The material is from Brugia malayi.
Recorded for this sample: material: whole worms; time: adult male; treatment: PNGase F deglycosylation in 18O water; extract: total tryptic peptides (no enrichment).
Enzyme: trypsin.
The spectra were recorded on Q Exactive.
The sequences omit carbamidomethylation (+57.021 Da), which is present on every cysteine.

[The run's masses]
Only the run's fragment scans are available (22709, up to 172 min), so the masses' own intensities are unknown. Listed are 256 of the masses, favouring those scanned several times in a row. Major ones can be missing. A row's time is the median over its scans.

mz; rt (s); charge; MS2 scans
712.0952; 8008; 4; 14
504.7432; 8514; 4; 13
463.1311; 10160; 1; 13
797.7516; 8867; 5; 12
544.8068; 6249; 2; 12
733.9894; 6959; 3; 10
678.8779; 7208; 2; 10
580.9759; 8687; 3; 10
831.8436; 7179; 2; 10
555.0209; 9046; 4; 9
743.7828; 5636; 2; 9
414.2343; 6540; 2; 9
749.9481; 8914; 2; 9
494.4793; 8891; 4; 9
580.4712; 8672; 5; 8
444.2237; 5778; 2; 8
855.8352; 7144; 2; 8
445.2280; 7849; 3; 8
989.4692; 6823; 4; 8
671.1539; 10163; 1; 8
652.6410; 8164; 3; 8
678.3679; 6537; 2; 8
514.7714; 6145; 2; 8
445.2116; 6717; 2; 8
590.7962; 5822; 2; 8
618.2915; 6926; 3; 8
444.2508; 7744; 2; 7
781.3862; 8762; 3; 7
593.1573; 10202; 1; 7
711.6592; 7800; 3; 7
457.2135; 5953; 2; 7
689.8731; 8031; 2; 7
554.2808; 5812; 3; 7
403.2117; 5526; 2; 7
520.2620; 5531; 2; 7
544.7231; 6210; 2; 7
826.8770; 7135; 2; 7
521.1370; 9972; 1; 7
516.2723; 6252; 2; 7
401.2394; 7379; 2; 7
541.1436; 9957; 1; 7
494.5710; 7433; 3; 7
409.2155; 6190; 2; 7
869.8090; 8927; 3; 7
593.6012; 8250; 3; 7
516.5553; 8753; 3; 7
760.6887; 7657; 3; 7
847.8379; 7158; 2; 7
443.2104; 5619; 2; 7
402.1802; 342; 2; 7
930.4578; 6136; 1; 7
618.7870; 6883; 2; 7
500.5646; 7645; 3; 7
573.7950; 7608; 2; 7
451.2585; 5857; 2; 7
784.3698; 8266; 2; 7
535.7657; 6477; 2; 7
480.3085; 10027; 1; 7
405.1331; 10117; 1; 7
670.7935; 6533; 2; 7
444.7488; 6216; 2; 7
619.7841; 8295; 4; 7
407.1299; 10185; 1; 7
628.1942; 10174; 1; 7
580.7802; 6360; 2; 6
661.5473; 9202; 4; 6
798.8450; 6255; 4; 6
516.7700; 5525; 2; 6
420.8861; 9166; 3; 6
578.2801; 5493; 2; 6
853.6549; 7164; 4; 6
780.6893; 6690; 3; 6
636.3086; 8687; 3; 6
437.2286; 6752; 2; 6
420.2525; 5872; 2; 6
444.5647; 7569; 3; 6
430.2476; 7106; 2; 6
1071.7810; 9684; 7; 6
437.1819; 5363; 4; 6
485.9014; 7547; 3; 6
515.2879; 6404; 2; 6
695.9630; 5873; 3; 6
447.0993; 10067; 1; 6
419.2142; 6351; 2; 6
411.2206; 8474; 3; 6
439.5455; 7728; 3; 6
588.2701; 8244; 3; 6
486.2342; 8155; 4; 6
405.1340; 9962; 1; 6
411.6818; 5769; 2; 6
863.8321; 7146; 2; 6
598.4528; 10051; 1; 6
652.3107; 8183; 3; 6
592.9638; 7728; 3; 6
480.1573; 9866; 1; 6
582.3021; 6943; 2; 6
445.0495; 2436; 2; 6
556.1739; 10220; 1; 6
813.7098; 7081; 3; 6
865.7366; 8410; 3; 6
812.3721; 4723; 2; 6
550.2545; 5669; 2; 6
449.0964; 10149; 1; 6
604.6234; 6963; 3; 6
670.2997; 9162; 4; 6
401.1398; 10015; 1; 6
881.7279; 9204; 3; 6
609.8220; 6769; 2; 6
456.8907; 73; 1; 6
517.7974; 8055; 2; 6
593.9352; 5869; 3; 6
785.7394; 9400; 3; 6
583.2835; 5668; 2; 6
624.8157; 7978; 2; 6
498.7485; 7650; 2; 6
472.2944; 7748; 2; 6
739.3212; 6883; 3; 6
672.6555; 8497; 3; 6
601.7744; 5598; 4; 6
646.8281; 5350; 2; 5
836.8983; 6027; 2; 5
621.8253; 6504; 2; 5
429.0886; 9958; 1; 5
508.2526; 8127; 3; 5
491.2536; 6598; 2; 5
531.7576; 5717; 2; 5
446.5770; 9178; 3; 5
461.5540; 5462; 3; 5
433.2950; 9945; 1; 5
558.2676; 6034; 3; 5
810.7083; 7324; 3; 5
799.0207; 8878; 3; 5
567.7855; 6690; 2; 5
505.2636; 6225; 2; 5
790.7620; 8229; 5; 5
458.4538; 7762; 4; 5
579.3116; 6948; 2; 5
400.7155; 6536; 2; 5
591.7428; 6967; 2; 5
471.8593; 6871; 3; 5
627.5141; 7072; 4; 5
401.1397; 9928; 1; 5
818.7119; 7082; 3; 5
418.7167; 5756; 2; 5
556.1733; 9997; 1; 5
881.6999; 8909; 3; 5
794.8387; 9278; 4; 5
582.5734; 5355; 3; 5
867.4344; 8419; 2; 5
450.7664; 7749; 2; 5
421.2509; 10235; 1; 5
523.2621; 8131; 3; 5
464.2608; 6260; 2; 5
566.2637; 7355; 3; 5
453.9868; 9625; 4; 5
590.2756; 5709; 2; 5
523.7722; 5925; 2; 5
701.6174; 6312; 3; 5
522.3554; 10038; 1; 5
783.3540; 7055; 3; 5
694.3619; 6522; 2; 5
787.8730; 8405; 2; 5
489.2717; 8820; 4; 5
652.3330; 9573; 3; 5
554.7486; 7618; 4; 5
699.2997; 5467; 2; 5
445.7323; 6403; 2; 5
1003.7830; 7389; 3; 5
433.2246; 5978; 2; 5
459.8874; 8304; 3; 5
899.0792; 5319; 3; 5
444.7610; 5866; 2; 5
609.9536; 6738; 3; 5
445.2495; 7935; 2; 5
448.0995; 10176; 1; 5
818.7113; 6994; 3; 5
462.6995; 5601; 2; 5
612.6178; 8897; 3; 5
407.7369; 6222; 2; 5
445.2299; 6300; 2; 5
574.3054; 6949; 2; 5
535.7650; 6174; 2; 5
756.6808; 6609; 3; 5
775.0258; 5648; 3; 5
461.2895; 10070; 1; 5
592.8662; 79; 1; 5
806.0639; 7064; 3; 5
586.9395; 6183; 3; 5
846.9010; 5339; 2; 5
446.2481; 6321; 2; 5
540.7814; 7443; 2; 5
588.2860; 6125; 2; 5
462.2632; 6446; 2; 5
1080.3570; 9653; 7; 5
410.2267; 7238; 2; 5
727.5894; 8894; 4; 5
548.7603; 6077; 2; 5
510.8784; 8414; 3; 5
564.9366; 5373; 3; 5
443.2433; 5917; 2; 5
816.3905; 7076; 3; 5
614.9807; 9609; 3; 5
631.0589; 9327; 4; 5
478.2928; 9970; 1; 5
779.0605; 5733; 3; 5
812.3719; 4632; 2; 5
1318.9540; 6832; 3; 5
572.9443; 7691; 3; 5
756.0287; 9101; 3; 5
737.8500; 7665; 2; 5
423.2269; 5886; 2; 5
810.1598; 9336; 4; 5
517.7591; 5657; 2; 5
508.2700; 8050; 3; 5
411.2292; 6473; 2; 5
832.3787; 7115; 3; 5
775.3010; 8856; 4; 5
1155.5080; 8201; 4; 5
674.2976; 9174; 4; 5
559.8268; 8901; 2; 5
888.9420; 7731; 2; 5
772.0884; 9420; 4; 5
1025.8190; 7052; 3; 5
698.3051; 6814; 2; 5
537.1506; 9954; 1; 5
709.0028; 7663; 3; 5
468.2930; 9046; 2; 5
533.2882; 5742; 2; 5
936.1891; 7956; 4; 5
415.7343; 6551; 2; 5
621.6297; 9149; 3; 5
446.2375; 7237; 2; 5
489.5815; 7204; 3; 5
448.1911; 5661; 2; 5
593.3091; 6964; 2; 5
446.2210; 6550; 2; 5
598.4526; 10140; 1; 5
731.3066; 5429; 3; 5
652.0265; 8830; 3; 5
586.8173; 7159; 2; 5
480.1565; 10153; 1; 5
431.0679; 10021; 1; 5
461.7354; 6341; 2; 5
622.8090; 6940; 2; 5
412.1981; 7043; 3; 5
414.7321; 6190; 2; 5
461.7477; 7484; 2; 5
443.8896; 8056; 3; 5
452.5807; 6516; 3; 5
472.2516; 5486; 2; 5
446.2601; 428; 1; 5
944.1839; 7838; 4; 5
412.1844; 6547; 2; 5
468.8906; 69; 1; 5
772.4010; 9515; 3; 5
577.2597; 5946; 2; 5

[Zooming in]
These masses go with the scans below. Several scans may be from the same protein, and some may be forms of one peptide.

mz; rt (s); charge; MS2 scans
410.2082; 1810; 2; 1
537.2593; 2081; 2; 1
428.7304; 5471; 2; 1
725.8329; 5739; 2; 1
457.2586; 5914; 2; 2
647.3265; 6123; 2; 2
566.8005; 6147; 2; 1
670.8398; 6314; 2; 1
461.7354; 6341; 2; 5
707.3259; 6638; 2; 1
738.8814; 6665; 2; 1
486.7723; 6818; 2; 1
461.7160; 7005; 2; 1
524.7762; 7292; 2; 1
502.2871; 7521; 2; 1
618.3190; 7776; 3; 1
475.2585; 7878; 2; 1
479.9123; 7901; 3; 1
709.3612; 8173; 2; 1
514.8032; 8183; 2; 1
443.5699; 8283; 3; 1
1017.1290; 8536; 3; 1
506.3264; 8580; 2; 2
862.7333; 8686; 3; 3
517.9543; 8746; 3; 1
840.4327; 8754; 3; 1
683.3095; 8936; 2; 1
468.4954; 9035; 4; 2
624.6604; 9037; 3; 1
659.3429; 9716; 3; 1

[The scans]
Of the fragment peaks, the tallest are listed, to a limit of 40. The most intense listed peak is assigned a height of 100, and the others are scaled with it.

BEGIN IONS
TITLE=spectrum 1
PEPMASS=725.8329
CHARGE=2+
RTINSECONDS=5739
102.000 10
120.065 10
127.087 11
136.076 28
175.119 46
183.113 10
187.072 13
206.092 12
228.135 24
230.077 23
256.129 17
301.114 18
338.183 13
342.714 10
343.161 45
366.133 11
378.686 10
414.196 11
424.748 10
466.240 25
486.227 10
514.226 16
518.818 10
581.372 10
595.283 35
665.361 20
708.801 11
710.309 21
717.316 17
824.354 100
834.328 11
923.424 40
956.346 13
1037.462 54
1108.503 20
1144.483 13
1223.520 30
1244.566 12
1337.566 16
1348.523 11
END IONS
Ranked matches: {"INDANVNDEGAYR": 0.99}
Labelled peaks:
175.119	y1 +R
338.183	y2 +Y
466.240	y4 +GA
595.283	y5 +E
710.309	y6 +D
824.354	y7 +N
923.424	y8 +V
1037.462	y9 +N
1108.503	y10 +A
1223.520	y11 +D
1337.566	y12 +N
228.135	b2 +IN
343.161	b3 +D
414.196	b4 +A
717.316	precursor-NH3²⁺
187.072	DA internal
230.077	ND internal
301.114	NDA internal
136.076	immonium Y

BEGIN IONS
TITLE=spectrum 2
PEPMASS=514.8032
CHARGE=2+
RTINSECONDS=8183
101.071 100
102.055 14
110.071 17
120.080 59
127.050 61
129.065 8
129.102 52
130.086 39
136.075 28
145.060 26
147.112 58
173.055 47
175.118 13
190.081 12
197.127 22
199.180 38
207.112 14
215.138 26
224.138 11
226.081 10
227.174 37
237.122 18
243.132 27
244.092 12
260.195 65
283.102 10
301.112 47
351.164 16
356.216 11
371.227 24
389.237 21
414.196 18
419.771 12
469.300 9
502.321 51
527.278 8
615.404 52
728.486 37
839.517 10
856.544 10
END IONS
Ranked matches: {"GDQLILEIK": 0.99}
Labelled peaks:
147.112	y1 +K
260.195	y2 +I
389.237	y3 +E
502.321	y4 +L
615.404	y5 +I
728.486	y6 +L
856.544	y7 +Q
173.055	b2 +GD
301.112	b3 +Q
414.196	b4 +L
527.278	b5 +I
129.102	y1-H2O
130.086	y1-NH3
371.227	y3-H2O
839.517	y7-NH3
419.771	y7-H2O²⁺
283.102	b3-H2O
145.060	a2
199.180	LI-CO internal
215.138	LE-CO internal
227.174	LI internal
243.132	LE internal
244.092	DQ internal
356.216	ILE internal
469.300	LILE internal
101.071	immonium Q
102.055	immonium E

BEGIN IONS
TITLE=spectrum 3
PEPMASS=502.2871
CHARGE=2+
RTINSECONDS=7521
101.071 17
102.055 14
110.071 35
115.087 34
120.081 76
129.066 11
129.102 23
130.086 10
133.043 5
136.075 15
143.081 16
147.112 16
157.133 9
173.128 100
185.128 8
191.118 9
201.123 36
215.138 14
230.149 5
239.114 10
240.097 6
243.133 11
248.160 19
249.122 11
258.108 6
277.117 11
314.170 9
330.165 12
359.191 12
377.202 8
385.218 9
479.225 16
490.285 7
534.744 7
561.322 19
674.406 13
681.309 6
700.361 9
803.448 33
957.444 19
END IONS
Ranked matches: {"SLEIAIETK": 0.99}
Labelled peaks:
147.112	y1 +K
248.160	y2 +T
377.202	y3 +E
490.285	y4 +I
561.322	y5 +A
674.406	y6 +I
803.448	y7 +E
201.123	b2 +SL
330.165	b3 +E
129.102	y1-H2O
130.086	y1-NH3
230.149	y2-H2O
359.191	y3-H2O
173.128	a2
157.133	IA-CO internal
185.128	IA internal
215.138	LE-CO internal
243.133	LE internal
314.170	EIA internal
102.055	immonium E

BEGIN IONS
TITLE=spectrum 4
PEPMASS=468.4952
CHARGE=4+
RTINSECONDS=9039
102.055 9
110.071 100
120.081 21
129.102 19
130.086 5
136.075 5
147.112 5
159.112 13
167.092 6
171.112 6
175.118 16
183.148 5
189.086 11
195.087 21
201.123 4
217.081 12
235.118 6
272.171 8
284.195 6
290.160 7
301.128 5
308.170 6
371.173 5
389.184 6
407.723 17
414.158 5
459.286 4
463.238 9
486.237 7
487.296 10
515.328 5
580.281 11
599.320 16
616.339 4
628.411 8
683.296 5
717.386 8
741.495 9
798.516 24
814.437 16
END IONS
Ranked matches: {"KMEPLLSEEPTESKPR": 0.99}
Labelled peaks:
175.118	y1 +R
272.171	y2 +P
487.296	y4 +SK
616.339	y5 +E
717.386	y6 +T
814.437	y7 +P
407.723	y7²⁺
580.281	y10²⁺ +SEE
389.184	b3 +KME
486.237	b4 +P
599.320	b5 +L
463.238	y8-H2O²⁺
371.173	b3-H2O
102.055	immonium E
Likely interfering peptide: HGLLVLQR, charge 2, m/z 468.29; its peaks: b2 195.087, b3 308.170, y4 515.328, y5 628.411, y6 741.495, y7 798.516

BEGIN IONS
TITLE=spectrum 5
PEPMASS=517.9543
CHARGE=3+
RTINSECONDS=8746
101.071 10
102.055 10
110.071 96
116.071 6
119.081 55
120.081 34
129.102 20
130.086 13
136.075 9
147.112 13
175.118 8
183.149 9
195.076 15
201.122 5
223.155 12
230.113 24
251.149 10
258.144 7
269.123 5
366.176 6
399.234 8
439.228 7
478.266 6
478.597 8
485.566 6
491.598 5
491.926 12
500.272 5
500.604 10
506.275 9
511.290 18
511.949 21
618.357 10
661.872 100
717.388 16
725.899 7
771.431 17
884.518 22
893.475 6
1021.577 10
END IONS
Ranked matches: {"TQSTIHIERPIEK": 0.99}
Labelled peaks:
147.112	y1 +K
771.431	y6
884.518	y7 +I
1021.577	y8 +H
511.290	y8²⁺
618.357	y10²⁺ +TI
661.872	y11²⁺ +S
725.899	y12²⁺ +Q
230.113	b2 +TQ
129.102	y1-H2O
130.086	y1-NH3
258.144	y2-H2O
717.388	y12-NH3²⁺
511.949	precursor-H2O³⁺
223.155	IH-CO internal
251.149	IH internal
399.234	IER internal
439.228	STIH internal
101.071	immonium Q
102.055	immonium E
110.071	immonium H

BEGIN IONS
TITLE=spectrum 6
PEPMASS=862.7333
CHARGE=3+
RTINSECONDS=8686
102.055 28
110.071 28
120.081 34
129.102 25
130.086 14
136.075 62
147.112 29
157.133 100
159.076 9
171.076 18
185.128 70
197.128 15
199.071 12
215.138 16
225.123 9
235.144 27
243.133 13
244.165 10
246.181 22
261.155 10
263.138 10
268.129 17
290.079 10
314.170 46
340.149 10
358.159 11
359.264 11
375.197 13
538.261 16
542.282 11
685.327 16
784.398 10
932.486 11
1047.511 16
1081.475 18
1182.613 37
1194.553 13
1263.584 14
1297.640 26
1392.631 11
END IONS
Ranked matches: {"VYSYGHCTLIESEDGNCELIVK": 0.90}
Labelled peaks:
147.112	y1 +K
246.181	y2 +V
359.264	y3 +I
932.486	y8
1047.511	y9 +D
1263.584	y11 +SE
1392.631	y12 +E
263.138	b2 +VY
1081.475	b9
1194.553	b10 +I
129.102	y1-H2O
130.086	y1-NH3
235.144	a2
102.055	immonium E
110.071	immonium H
136.075	immonium Y
Likely interfering peptide: AIEIDPTSIVFYNNK, charge 2, m/z 862.45; its peaks: b2 185.128, y2 261.155, b3 314.170, y3 375.197, y4 538.261, b5 542.282, y5 685.327, y6 784.398, y10 1182.613, y11 1297.640

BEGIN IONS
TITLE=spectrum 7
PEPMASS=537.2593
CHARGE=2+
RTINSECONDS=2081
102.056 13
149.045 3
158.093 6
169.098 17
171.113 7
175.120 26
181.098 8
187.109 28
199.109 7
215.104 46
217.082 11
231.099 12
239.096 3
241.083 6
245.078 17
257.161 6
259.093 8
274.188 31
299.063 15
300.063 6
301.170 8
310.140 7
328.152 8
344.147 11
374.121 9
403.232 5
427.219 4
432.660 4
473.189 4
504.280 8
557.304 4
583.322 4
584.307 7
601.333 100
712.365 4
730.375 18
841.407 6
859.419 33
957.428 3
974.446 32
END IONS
Ranked matches: {"VDEEPTEVR": 0.99}
Labelled peaks:
175.120	y1 +R
274.188	y2 +V
403.232	y3 +E
504.280	y4 +T
601.333	y5 +P
301.170	y5²⁺
730.375	y6 +E
859.419	y7 +E
974.446	y8 +D
215.104	b2 +VD
344.147	b3 +E
473.189	b4 +E
158.093	y1-NH3
257.161	y2-NH3
583.322	y5-H2O
584.307	y5-NH3
712.365	y6-H2O
841.407	y7-H2O
957.428	y8-NH3
187.109	a2
171.113	PT-CO internal
181.098	PT-H2O internal
199.109	PT internal
217.082	DE-CO internal
231.099	TE internal
241.083	EE-H2O internal
245.078	DE internal
259.093	EE internal
310.140	EPT-H2O internal
328.152	EPT internal
374.121	DEE internal
427.219	PTEV internal
102.056	immonium E

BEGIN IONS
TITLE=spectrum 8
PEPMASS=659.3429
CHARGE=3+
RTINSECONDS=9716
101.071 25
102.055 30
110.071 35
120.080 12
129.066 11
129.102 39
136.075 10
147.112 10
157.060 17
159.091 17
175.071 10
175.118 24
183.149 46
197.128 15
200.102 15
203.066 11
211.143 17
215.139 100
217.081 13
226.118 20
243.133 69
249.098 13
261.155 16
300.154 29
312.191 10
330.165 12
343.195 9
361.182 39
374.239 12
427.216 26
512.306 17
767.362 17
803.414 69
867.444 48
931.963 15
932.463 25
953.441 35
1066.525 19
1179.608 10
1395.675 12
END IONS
Ranked matches: {"IEGAPLTDLIWYKDGER": 0.99}
Labelled peaks:
175.118	y1 +R
361.182	y3 +GE
767.362	y6 +YKD
953.441	y7 +W
1066.525	y8 +I
1179.608	y9 +L
1395.675	y11 +TD
803.414	y13²⁺ +PL
867.444	y15²⁺ +GA
931.963	y16²⁺ +E
243.133	b2 +IE
300.154	b3 +G
215.139	a2
101.071	GA-CO internal
129.066	GA internal
183.149	PL-CO internal
211.143	PL internal
217.081	TD internal
226.118	GAP internal
312.191	PLT internal
330.165	LTD internal
427.216	PLTD internal
102.055	immonium E
136.075	immonium Y
159.091	immonium W
932.463	y16²⁺+i

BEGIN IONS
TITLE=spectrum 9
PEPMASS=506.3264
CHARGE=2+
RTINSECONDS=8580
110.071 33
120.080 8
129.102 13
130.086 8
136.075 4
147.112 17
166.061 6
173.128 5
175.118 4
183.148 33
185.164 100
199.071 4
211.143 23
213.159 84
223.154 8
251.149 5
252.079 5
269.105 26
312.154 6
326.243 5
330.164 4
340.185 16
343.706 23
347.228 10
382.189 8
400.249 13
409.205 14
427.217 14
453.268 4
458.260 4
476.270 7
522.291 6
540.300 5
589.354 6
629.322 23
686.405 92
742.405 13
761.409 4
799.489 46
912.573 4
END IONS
Ranked matches: {"VIIPLESIK": 0.99}
Labelled peaks:
147.112	y1 +K
347.228	y3 +SI
476.270	y4 +E
589.354	y5 +L
686.405	y6 +P
343.706	y6²⁺
799.489	y7 +I
400.249	y7²⁺
912.573	y8 +I
213.159	b2 +VI
326.243	b3 +I
129.102	y1-H2O
130.086	y1-NH3
458.260	y4-H2O
185.164	a2
183.148	IP-CO internal
211.143	IP internal
312.154	LES-H2O internal
330.164	LES internal
340.185	PLE internal
427.217	PLES internal
453.268	IPLE internal
540.300	PLESI internal

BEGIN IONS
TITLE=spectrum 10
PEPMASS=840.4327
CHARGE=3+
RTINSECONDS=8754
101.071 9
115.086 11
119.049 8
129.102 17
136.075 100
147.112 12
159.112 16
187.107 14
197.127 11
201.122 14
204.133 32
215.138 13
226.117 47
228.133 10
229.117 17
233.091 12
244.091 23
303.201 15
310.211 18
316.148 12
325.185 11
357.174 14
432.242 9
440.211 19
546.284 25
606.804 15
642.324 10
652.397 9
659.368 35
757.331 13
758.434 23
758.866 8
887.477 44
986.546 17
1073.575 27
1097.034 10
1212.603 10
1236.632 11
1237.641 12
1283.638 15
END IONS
Ranked matches: {"LTIPQVDTTDAGAYSVEVINEVGK": 0.99}
Labelled peaks:
147.112	y1 +K
204.133	y2 +G
303.201	y3 +V
432.242	y4 +E
546.284	y5 +N
659.368	y6 +I
758.434	y7 +V
887.477	y8 +E
986.546	y9 +V
1073.575	y10 +S
1236.632	y11 +Y
215.138	b2 +LT
652.397	b6
1212.603	b12
1283.638	b13 +A
129.102	y1-H2O
187.107	y2-NH3
197.127	b2-H2O
310.211	b3-H2O
201.122	VE-CO internal
226.117	PQ internal
228.133	QV internal
229.117	VE internal
244.091	NE internal
316.148	VDT internal
325.185	PQV internal
357.174	INE internal
440.211	PQVD internal
101.071	immonium Q
136.075	immonium Y
1237.641	y11+i

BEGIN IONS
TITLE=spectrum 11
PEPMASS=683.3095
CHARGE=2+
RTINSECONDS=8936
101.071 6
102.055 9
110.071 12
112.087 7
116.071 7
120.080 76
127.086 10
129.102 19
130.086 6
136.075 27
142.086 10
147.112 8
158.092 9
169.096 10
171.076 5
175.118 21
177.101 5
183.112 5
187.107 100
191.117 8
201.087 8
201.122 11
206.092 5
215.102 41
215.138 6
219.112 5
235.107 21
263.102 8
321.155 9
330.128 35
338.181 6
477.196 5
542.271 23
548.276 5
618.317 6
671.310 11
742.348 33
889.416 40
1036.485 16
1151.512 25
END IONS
Ranked matches: {"DVDFFAEGFYR": 0.99}
Labelled peaks:
175.118	y1 +R
338.181	y2 +Y
542.271	y4 +GF
671.310	y5 +E
742.348	y6 +A
889.416	y7 +F
1036.485	y8 +F
1151.512	y9 +D
215.102	b2 +DV
330.128	b3 +D
477.196	b4 +F
158.092	y1-NH3
321.155	y2-NH3
187.107	a2
191.117	FA-CO internal
201.087	AE internal
219.112	FA internal
235.107	DF-CO internal
263.102	DF internal
102.055	immonium E
112.087	immonium R-NH3
120.080	immonium F
136.075	immonium Y

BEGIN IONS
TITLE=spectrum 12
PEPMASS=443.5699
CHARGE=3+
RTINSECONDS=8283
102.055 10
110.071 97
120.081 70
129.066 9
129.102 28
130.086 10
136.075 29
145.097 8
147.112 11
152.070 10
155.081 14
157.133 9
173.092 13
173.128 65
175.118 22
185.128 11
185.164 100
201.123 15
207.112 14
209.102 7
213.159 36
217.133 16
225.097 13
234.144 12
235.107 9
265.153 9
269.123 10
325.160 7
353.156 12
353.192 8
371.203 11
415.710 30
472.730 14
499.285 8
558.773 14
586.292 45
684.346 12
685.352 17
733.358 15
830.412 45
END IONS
Ranked matches: {"VIATNPFGSAHSK": 0.99}
Labelled peaks:
147.112	y1 +K
234.144	y2 +S
371.203	y3 +H
586.292	y6 +GSA
733.358	y7 +F
830.412	y8 +P
415.710	y8²⁺
472.730	y9²⁺ +N
558.773	y11²⁺ +AT
213.159	b2 +VI
499.285	b5 +ATN
129.102	y1-H2O
130.086	y1-NH3
353.192	y3-H2O
185.164	a2
145.097	AT-CO internal
155.081	AT-H2O internal
157.133	IA-CO internal
173.092	AT internal
185.128	IA internal
209.102	AH internal
225.097	HS internal
353.156	GSAH internal
110.071	immonium H
120.081	immonium F

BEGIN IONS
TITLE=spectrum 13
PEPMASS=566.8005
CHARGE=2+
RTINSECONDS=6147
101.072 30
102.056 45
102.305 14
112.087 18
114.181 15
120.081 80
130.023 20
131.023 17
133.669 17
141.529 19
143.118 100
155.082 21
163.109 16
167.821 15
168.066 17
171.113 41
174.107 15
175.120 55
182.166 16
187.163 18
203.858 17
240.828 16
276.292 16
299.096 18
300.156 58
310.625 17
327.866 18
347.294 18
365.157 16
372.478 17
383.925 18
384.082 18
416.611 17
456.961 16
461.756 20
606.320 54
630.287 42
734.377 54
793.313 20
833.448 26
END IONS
Ranked matches: {"LGEVQSGSISR": 0.99}
Labelled peaks:
175.120	y1 +R
606.320	y6
734.377	y7 +Q
833.448	y8 +V
171.113	b2 +LG
300.156	b3 +E
143.118	a2
101.072	immonium Q
102.056	immonium E
112.087	immonium R-NH3

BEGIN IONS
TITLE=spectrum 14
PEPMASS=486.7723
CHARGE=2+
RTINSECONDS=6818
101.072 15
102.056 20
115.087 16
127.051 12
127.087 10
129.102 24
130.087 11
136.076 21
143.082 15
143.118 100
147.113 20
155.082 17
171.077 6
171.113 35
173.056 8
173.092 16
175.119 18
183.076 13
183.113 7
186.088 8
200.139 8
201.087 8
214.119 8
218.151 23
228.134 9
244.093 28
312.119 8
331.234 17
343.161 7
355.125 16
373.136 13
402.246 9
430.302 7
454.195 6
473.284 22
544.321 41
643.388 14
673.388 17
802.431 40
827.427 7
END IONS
Ranked matches: {"GLEDQVIAK": 0.99}
Labelled peaks:
147.113	y1 +K
218.151	y2 +A
331.234	y3 +I
430.302	y4 +V
673.388	y6 +DQ
802.431	y7 +E
171.113	b2 +GL
129.102	y1-H2O
130.087	y1-NH3
200.139	y2-H2O
143.118	a2
343.161	DQV internal
355.125	EDQ-H2O internal
373.136	EDQ internal
101.072	immonium Q
102.056	immonium E

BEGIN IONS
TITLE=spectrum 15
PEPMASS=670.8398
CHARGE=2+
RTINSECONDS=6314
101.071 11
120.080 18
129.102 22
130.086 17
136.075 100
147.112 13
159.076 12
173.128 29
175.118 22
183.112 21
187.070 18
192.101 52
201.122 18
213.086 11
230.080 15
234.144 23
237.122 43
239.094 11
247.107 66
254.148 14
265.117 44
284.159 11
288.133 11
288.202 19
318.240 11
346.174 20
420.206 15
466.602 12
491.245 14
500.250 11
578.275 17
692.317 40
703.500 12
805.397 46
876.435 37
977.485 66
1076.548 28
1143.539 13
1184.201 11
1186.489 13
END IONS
Ranked matches: {"YTVTAINSAGESK": 0.99}
Labelled peaks:
147.112	y1 +K
234.144	y2 +S
420.206	y4 +GE
491.245	y5 +A
578.275	y6 +S
692.317	y7 +N
805.397	y8 +I
876.435	y9 +A
977.485	y10 +T
1076.548	y11 +V
265.117	b2 +YT
129.102	y1-H2O
130.086	y1-NH3
247.107	b2-H2O
346.174	b3-H2O
237.122	a2
159.076	SA internal
173.128	TV-CO internal
183.112	TV-H2O internal
187.070	GE internal
201.122	TV internal
136.075	immonium Y

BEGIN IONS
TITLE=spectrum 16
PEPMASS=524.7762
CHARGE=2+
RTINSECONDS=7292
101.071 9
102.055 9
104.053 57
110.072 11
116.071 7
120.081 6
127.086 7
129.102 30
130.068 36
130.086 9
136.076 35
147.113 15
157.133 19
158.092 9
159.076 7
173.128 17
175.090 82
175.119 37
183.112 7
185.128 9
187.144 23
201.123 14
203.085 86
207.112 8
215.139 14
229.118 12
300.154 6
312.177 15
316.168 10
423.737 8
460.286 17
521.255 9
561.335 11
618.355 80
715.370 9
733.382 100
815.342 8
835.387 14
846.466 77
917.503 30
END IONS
Ranked matches: {"MALDGTATLR": 0.99}
Labelled peaks:
175.119	y1 +R
460.286	y4 +ATL
561.335	y5 +T
618.355	y6 +G
733.382	y7 +D
846.466	y8 +L
423.737	y8²⁺
917.503	y9 +A
203.085	b2 +MA
316.168	b3 +L
158.092	y1-NH3
715.370	y7-H2O
175.090	a2
157.133	AL-CO internal
159.076	GT internal
185.128	AL internal
187.144	TL-CO internal
201.123	LD-CO internal
215.139	TL internal
229.118	LD internal
300.154	ALD internal
104.053	immonium M

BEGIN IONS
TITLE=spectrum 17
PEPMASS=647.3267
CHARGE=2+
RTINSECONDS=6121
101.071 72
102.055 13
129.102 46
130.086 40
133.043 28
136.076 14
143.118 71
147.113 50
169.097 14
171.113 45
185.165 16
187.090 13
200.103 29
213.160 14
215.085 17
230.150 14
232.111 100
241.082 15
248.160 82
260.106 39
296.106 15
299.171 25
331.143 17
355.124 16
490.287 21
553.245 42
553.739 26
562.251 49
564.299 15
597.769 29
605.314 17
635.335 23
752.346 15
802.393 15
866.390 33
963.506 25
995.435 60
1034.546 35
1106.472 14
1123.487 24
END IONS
Ranked matches: {"CVATNIAGSATTK": 0.99}
Labelled peaks:
147.113	y1 +K
248.160	y2 +T
564.299	y6
635.335	y7 +A
963.506	y10 +TNI
1034.546	y11 +A
260.106	b2 +CV
331.143	b3 +A
129.102	y1-H2O
130.086	y1-NH3
230.150	y2-H2O
133.043	a1
232.111	a2
Likely interfering peptide: VAQENM(+15.99)DEITK, charge 2, m/z 647.30; its peaks: b2 171.113, b3 299.171, y4 490.287, y5 605.314, y6 752.346, y7 866.390, y8 995.435, y9 1123.487

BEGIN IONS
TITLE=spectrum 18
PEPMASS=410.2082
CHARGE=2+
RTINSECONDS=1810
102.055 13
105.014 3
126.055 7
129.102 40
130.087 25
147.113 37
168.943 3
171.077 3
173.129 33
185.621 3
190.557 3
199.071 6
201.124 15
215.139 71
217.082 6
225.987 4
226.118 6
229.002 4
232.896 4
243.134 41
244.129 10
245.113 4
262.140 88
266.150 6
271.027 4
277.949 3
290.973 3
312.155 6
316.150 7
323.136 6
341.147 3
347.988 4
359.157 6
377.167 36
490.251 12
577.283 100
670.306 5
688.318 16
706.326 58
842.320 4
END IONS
Ranked matches: {"IESLDDK": 0.50, "IESIDDK": 0.50}
Leucine and isoleucine cannot be told apart here.
Labelled peaks (first sequence):
147.113	y1 +K
262.140	y2 +D
377.167	y3 +D
490.251	y4 +L
577.283	y5 +S
706.326	y6 +E
243.134	b2 +IE
129.102	y1-H2O
130.087	y1-NH3
244.129	y2-H2O
245.113	y2-NH3
359.157	y3-H2O
688.318	y6-H2O
312.155	b3-H2O
215.139	a2
173.129	SL-CO internal
199.071	ES-H2O internal
201.124	SL internal
217.082	ES internal
316.150	SLD internal
102.055	immonium E

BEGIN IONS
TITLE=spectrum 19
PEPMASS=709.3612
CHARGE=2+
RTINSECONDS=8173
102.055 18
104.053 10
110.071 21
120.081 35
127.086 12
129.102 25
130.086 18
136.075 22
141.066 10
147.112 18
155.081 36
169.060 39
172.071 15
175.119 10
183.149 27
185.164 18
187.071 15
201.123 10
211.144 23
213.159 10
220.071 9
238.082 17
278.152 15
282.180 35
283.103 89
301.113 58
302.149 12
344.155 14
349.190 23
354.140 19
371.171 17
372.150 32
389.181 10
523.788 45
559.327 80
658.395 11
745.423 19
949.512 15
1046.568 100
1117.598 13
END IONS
Ranked matches: {"EGNAPGFSVPLAMK": 0.99}
Labelled peaks:
147.112	y1 +K
278.152	y2 +M
349.190	y3 +A
559.327	y5 +PL
658.395	y6 +V
745.423	y7 +S
949.512	y9 +GF
1046.568	y10 +P
523.788	y10²⁺
1117.598	y11 +A
187.071	b2 +EG
301.113	b3 +N
372.150	b4 +A
129.102	y1-H2O
130.086	y1-NH3
169.060	b2-H2O
283.103	b3-H2O
354.140	b4-H2O
102.055	a1
344.155	a4
127.086	PG-CO internal
155.081	PG internal
172.071	GN internal
183.149	PL-CO internal
211.144	PL internal
282.180	PLA internal
302.149	PGF internal
389.181	PGFS internal
104.053	immonium M
120.081	immonium F

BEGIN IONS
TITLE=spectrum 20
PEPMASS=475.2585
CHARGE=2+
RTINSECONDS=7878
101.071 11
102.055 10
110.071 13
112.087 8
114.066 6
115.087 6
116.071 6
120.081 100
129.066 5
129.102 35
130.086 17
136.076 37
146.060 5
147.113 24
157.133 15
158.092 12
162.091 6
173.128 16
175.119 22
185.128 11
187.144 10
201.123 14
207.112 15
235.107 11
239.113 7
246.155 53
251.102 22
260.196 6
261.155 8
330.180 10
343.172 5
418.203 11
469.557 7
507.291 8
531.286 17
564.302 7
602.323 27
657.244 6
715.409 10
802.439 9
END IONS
Ranked matches: {"FSIALGDAR": 0.99}
Labelled peaks:
175.119	y1 +R
246.155	y2 +A
418.203	y4 +GD
531.286	y5 +L
602.323	y6 +A
715.409	y7 +I
802.439	y8 +S
235.107	b2 +FS
158.092	y1-NH3
343.172	y3-H2O
330.180	b3-H2O
207.112	a2
157.133	IA-CO internal
173.128	SI-CO internal
185.128	IA internal
201.123	SI internal
112.087	immonium R-NH3
120.081	immonium F

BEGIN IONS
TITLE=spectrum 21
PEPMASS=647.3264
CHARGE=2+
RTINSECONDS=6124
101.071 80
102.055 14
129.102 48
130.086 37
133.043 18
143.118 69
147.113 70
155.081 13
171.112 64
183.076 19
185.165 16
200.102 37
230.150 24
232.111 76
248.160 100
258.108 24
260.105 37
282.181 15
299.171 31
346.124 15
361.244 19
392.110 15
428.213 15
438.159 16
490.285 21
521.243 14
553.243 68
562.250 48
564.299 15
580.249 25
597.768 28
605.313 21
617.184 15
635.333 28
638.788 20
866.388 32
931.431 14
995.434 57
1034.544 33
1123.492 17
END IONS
The same precursor as scan 17 and at about the same time. Recurring here: that scan's b2, y1, y2, y6, y7 and y11.
Ranked matches: {"CVATNIAGSATTK": 0.90}
Labelled peaks:
147.113	y1 +K
248.160	y2 +T
564.299	y6
635.333	y7 +A
1034.544	y11
260.105	b2 +CV
129.102	y1-H2O
130.086	y1-NH3
230.150	y2-H2O
133.043	a1
232.111	a2
Likely interfering peptide: VAQENM(+15.99)DEITK, charge 2, m/z 647.30; its peaks: b2 171.112, b3 299.171, y3 361.244, b4 428.213, y4 490.285, y5 605.313, y7 866.388, y8 995.434, y9 1123.492

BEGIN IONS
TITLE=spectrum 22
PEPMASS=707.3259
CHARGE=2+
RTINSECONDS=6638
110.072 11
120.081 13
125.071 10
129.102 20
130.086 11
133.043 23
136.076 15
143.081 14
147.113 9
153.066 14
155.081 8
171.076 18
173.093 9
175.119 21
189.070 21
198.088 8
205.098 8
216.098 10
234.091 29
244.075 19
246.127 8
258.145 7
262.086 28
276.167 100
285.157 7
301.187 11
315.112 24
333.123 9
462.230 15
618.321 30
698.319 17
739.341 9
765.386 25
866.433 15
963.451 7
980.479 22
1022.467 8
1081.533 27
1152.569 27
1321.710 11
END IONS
Ranked matches: {"CTATNTFGVADTR": 0.99}
Labelled peaks:
175.119	y1 +R
276.167	y2 +T
462.230	y4 +AD
618.321	y6 +GV
765.386	y7 +F
866.433	y8 +T
980.479	y9 +N
1081.533	y10 +T
1152.569	y11 +A
262.086	b2 +CT
333.123	b3 +A
963.451	y9-NH3
244.075	b2-H2O
315.112	b3-H2O
133.043	a1
234.091	a2
698.319	precursor-H2O²⁺
155.081	TA-H2O internal
173.093	TA internal
198.088	TN-H2O internal
205.098	FG internal
216.098	TN internal
120.081	immonium F

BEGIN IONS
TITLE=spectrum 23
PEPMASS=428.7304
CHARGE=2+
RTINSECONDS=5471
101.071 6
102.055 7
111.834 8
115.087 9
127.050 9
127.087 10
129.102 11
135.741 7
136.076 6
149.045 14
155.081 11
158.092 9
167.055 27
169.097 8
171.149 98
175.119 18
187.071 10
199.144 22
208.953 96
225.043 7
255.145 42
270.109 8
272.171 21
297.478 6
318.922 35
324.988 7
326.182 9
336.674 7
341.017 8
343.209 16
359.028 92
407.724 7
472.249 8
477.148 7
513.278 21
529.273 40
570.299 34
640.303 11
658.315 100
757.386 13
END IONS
Ranked matches: {"VVEGEAPR": 0.99}
Labelled peaks:
175.119	y1 +R
272.171	y2 +P
343.209	y3 +A
472.249	y4 +E
529.273	y5 +G
658.315	y6 +E
757.386	y7 +V
199.144	b2 +VV
158.092	y1-NH3
255.145	y2-NH3
326.182	y3-NH3
640.303	y6-H2O
171.149	a2
169.097	AP internal
187.071	EG internal
102.055	immonium E

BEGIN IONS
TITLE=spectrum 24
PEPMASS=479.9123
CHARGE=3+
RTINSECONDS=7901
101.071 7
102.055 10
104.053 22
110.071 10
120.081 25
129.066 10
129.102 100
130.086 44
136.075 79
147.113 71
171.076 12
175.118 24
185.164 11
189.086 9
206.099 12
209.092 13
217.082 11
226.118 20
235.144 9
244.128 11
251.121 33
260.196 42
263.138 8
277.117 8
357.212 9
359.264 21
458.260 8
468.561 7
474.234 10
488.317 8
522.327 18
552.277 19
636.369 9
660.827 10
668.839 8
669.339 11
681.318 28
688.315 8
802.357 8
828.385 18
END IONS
Ranked matches: {"TDKIDDNNYVLK": 0.99}
Labelled peaks:
147.113	y1 +K
260.196	y2 +L
359.264	y3 +V
522.327	y4 +Y
636.369	y5 +N
668.839	y11²⁺
217.082	b2 +TD
458.260	b4 +KI
688.315	b6 +DD
802.357	b7 +N
129.102	y1-H2O
130.086	y1-NH3
189.086	a2
474.234	precursor-NH3³⁺
235.144	YV-CO internal
244.128	DK internal
263.138	YV internal
357.212	DKI internal
136.075	immonium Y
669.339	y11²⁺+i

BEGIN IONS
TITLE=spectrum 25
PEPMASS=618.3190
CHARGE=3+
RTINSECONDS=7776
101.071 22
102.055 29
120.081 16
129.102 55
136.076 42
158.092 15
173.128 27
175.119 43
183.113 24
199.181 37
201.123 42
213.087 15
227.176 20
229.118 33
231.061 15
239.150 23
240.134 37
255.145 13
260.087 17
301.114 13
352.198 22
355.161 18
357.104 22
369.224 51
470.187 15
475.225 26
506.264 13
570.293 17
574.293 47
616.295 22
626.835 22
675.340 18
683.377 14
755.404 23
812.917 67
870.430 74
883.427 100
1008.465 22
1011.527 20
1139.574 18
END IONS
Ranked matches: {"IDDGSLIQKPSSNEPPR": 0.99}
Labelled peaks:
175.119	y1 +R
369.224	y3 +PP
883.427	y8
1011.527	y9 +K
506.264	y9²⁺
1139.574	y10 +Q
570.293	y10²⁺
626.835	y11²⁺ +I
683.377	y12²⁺ +L
755.404	y14²⁺ +GS
812.917	y15²⁺ +D
870.430	y16²⁺ +D
229.118	b2 +ID
158.092	y1-NH3
255.145	y2-NH3
352.198	y3-NH3
470.187	b5-H2O
201.123	a2
199.181	LI-CO internal
227.176	LI internal
231.061	DD internal
260.087	DGS internal
101.071	immonium Q
102.055	immonium E

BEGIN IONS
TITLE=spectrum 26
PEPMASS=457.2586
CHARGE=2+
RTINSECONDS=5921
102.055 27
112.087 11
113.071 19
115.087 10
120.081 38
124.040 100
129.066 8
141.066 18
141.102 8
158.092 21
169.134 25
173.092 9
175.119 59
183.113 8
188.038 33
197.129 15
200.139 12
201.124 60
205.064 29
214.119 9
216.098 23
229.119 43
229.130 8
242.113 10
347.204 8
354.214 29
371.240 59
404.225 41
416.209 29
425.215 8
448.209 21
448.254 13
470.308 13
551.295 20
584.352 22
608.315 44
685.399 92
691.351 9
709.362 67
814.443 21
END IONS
Ranked matches: {"VETNVPVR": 0.99}
Labelled peaks:
175.119	y1 +R
371.240	y3 +PV
470.308	y4 +V
584.352	y5 +N
685.399	y6 +T
814.443	y7 +E
229.119	b2 +VE
158.092	y1-NH3
354.214	y3-NH3
201.124	a2
448.254	precursor-H2O²⁺
102.055	immonium E
112.087	immonium R-NH3
Likely interfering peptide: GM(+15.99)TGFGTAR, charge 2, m/z 457.21; its peaks: b2 205.064, y3 347.204, y4 404.225, y5 551.295, y6 608.315, y7 709.362

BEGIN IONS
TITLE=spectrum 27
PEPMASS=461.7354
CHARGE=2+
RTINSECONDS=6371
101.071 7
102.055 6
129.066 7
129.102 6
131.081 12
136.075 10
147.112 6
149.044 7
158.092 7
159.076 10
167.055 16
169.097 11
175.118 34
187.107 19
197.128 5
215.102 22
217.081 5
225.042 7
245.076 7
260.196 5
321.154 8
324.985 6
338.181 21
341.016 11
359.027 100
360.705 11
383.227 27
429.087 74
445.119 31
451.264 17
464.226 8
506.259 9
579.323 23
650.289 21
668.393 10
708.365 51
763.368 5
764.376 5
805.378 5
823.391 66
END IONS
Ranked matches: {"VDEQLYR": 0.99}
Labelled peaks:
175.118	y1 +R
338.181	y2 +Y
451.264	y3 +L
579.323	y4 +Q
708.365	y5 +E
823.391	y6 +D
215.102	b2 +VD
158.092	y1-NH3
321.154	y2-NH3
805.378	y6-H2O
187.107	a2
101.071	immonium Q
102.055	immonium E
136.075	immonium Y

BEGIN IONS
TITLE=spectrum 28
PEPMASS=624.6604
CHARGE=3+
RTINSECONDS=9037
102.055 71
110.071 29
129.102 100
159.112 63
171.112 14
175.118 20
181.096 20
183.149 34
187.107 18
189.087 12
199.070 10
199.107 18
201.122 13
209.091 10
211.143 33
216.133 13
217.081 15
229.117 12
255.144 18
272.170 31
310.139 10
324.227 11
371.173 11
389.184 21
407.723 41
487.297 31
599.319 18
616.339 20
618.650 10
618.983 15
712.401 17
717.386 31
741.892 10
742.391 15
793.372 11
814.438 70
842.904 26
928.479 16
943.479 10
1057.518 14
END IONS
Ranked matches: {"KMEPLLSEEPTESKPR selected as M+1": 0.99}
Labelled peaks:
175.118	y1 +R
272.170	y2 +P
487.297	y4 +SK
616.339	y5 +E
717.386	y6 +T
814.438	y7 +P
407.723	y7²⁺
943.479	y8 +E
741.892	y13²⁺
389.184	b3 +KME
599.319	b5 +PL
712.401	b6 +L
928.479	b8 +SE
1057.518	b9 +E
255.144	y2-NH3
371.173	b3-H2O
618.650	precursor-NH3³⁺
171.112	PT-CO internal
181.096	PT-H2O internal
183.149	PL-CO internal
189.087	SE-CO internal
199.070	SE-H2O internal
199.107	PT internal
201.122	LS internal
211.143	PL internal
216.133	SK internal
217.081	SE internal
324.227	PLL internal
102.055	immonium E
618.983	precursor-NH3³⁺+i
742.391	y13²⁺+i

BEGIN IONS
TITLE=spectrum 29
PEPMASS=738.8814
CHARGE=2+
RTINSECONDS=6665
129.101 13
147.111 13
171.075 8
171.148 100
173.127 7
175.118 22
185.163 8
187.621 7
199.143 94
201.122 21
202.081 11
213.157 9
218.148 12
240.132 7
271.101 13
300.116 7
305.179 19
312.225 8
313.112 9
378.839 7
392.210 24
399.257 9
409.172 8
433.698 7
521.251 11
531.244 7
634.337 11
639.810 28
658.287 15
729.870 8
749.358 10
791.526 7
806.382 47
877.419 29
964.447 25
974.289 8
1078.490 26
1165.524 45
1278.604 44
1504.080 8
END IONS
Ranked matches: {"VVLSNSAGDLESSAK": 0.99}
Labelled peaks:
147.111	y1 +K
218.148	y2 +A
305.179	y3 +S
392.210	y4 +S
521.251	y5 +E
634.337	y6 +L
749.358	y7 +D
806.382	y8 +G
877.419	y9 +A
964.447	y10 +S
1078.490	y11 +N
1165.524	y12 +S
1278.604	y13 +L
639.810	y13²⁺
199.143	b2 +VV
312.225	b3 +L
399.257	b4 +S
129.101	y1-H2O
201.122	y2-NH3
171.148	a2
729.870	precursor-H2O²⁺
185.163	VL-CO internal
202.081	SN internal
213.157	VL internal

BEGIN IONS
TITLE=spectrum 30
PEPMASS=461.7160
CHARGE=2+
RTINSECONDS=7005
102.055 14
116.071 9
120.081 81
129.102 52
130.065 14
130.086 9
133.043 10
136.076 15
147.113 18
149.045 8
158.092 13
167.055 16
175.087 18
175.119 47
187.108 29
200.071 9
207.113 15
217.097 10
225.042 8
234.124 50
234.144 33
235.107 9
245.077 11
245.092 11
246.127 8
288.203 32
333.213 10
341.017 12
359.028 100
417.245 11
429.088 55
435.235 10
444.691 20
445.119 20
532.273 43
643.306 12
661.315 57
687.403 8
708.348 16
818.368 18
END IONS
Ranked matches: {"NFEDEIR": 0.99}
Labelled peaks:
175.119	y1 +R
288.203	y2 +I
417.245	y3 +E
532.273	y4 +D
661.315	y5 +E
158.092	y1-NH3
643.306	y5-H2O
245.092	b2-NH3
234.124	a2
102.055	immonium E
120.081	immonium F

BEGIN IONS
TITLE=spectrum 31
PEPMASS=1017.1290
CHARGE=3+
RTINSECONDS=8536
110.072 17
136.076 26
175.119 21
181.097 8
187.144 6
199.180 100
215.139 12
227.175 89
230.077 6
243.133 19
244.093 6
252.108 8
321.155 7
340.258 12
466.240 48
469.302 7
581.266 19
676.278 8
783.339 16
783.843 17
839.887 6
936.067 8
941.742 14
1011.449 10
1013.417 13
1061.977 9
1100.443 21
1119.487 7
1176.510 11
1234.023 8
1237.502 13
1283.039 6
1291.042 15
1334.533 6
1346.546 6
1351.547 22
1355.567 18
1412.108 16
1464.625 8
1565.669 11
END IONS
Ranked matches: {"IIIENDNDGNCLLTINHSTESDDGAYR": 0.99}
Labelled peaks:
175.119	y1 +R
466.240	y4 +GAY
581.266	y5 +D
1013.417	y9
1100.443	y10 +S
1237.502	y11 +H
1351.547	y12 +N
676.278	y12²⁺
1464.625	y13 +I
1565.669	y14 +T
839.887	y15²⁺ +L
1061.977	y19²⁺
1119.487	y20²⁺ +D
1176.510	y21²⁺ +N
1234.023	y22²⁺ +D
1291.042	y23²⁺ +N
1355.567	y24²⁺ +E
1412.108	y25²⁺ +I
941.742	y25³⁺
227.175	b2 +II
340.258	b3 +I
469.302	b4 +E
321.155	y2-NH3
1334.533	y12-NH3
199.180	a2
1011.449	precursor-NH3³⁺
187.144	LT-CO internal
215.139	LT internal
230.077	ND internal
243.133	IE internal
244.093	EN internal
252.108	NH internal
110.072	immonium H
136.076	immonium Y

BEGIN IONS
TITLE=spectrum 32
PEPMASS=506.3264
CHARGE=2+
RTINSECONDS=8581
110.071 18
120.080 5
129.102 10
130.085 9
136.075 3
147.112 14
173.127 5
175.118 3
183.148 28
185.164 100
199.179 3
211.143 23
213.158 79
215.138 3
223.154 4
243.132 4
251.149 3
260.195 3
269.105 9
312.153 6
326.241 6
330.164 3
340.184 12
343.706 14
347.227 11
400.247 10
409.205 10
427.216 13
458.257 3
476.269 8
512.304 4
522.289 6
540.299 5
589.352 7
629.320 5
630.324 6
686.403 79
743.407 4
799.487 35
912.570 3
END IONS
Same precursor as scan 9 and at about the same time. The peaks in common include scan 9's y3, y4, y5, y6, y6²⁺, y7, y7²⁺ and y8.
Ranked matches: {"VIIPLESIK": 0.99}
Labelled peaks:
147.112	y1 +K
260.195	y2 +I
347.227	y3 +S
476.269	y4 +E
589.352	y5 +L
686.403	y6 +P
343.706	y6²⁺
799.487	y7 +I
400.247	y7²⁺
912.570	y8 +I
213.158	b2 +VI
326.241	b3 +I
129.102	y1-H2O
130.085	y1-NH3
458.257	y4-H2O
185.164	a2
183.148	IP-CO internal
211.143	IP internal
215.138	LE-CO internal
243.132	LE internal
312.153	LES-H2O internal
330.164	LES internal
340.184	PLE internal
427.216	PLES internal
540.299	PLESI internal

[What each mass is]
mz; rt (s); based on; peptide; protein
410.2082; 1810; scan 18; IESLDDK (I or L uncertain); Immunoglobulin I-set domain containing protein (A0A4E9FFJ6)
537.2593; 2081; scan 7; VDEEPTEVR; Immunoglobulin I-set domain containing protein (A0A4E9FFJ6)
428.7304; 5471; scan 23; VVEGEAPR; Immunoglobulin I-set domain containing protein (A0A4E9FFJ6)
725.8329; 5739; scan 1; INDANVNDEGAYR; Immunoglobulin I-set domain containing protein (A0A4E9FFJ6)
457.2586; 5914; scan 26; VETNVPVR; Immunoglobulin I-set domain containing protein (A0A4E9FFJ6)
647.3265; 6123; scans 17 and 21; CVATNIAGSATTK; Immunoglobulin I-set domain containing protein (A0A4E9FFJ6)
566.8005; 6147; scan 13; LGEVQSGSISR; Immunoglobulin I-set domain containing protein (A0A4E9FFJ6)
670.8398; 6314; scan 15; YTVTAINSAGESK; Immunoglobulin I-set domain containing protein (A0A4E9FFJ6)
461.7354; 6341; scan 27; VDEQLYR; Immunoglobulin I-set domain containing protein (A0A4E9FFJ6)
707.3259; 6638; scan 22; CTATNTFGVADTR; Immunoglobulin I-set domain containing protein (A0A4E9FFJ6)
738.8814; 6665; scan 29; VVLSNSAGDLESSAK; Immunoglobulin I-set domain containing protein (A0A4E9FFJ6)
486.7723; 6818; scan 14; GLEDQVIAK; Immunoglobulin I-set domain containing protein (A0A4E9FFJ6)
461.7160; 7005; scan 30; NFEDEIR; Immunoglobulin I-set domain containing protein (A0A4E9FFJ6)
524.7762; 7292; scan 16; MALDGTATLR; Immunoglobulin I-set domain containing protein (A0A4E9FFJ6)
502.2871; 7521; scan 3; SLEIAIETK; Immunoglobulin I-set domain containing protein (A0A4E9FFJ6)
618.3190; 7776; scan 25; IDDGSLIQKPSSNEPPR; Immunoglobulin I-set domain containing protein (A0A4E9FFJ6)
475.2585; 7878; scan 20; FSIALGDAR; Immunoglobulin I-set domain containing protein (A0A4E9FFJ6)
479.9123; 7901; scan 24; TDKIDDNNYVLK; Immunoglobulin I-set domain containing protein (A0A4E9FFJ6)
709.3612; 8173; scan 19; EGNAPGFSVPLAMK; Immunoglobulin I-set domain containing protein (A0A4E9FFJ6)
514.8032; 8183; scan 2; GDQLILEIK; Immunoglobulin I-set domain containing protein (A0A4E9FFJ6)
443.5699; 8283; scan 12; VIATNPFGSAHSK; Immunoglobulin I-set domain containing protein (A0A4E9FFJ6)
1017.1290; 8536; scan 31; IIIENDNDGNCLLTINHSTESDDGAYR; Immunoglobulin I-set domain containing protein (A0A4E9FFJ6)
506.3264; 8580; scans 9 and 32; VIIPLESIK; Immunoglobulin I-set domain containing protein (A0A4E9FFJ6)
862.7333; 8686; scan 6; VYSYGHCTLIESEDGNCELIVK; Immunoglobulin I-set domain containing protein (A0A4E9FFJ6)
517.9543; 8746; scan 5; TQSTIHIERPIEK; Immunoglobulin I-set domain containing protein (A0A4E9FFJ6)
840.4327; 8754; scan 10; LTIPQVDTTDAGAYSVEVINEVGK; Immunoglobulin I-set domain containing protein (A0A4E9FFJ6)
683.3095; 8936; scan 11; DVDFFAEGFYR; Immunoglobulin I-set domain containing protein (A0A4E9FFJ6)
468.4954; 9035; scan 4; KMEPLLSEEPTESKPR; Immunoglobulin I-set domain containing protein (A0A4E9FFJ6)
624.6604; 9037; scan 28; KMEPLLSEEPTESKPR selected as M+1; Immunoglobulin I-set domain containing protein (A0A4E9FFJ6)
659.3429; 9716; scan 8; IEGAPLTDLIWYKDGER; Immunoglobulin I-set domain containing protein (A0A4E9FFJ6)

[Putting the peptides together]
- Scans 1, 2, 3, 4, 5, 6, 7, 8, 9, 10, 11, 12, 13, 14, 15, 16, 17, 18, 19, 20, 21, 22, 23, 24, 25, 26, 27, 28, 29, 30, 31 and 32: 29 peptides of Immunoglobulin I-set domain containing protein (Bm2092, A0A4E9FFJ6). These scans cover residues 4247-4255, 4280-4291, 4398-4412, 4427-4453, 4472-4502, 4536-4543, 4689-4699, 4762-4771, 4783-4795, 4991-5003, 5070-5096, 5212-5224, 5229-5236, 5296-5321, 5326-5351, 5364-5380, 5414-5426, 5456-5464, 5494-5515, 5554-5574, 5613-5619, 5627-5637 and 5665-5680 of its 7570 residues.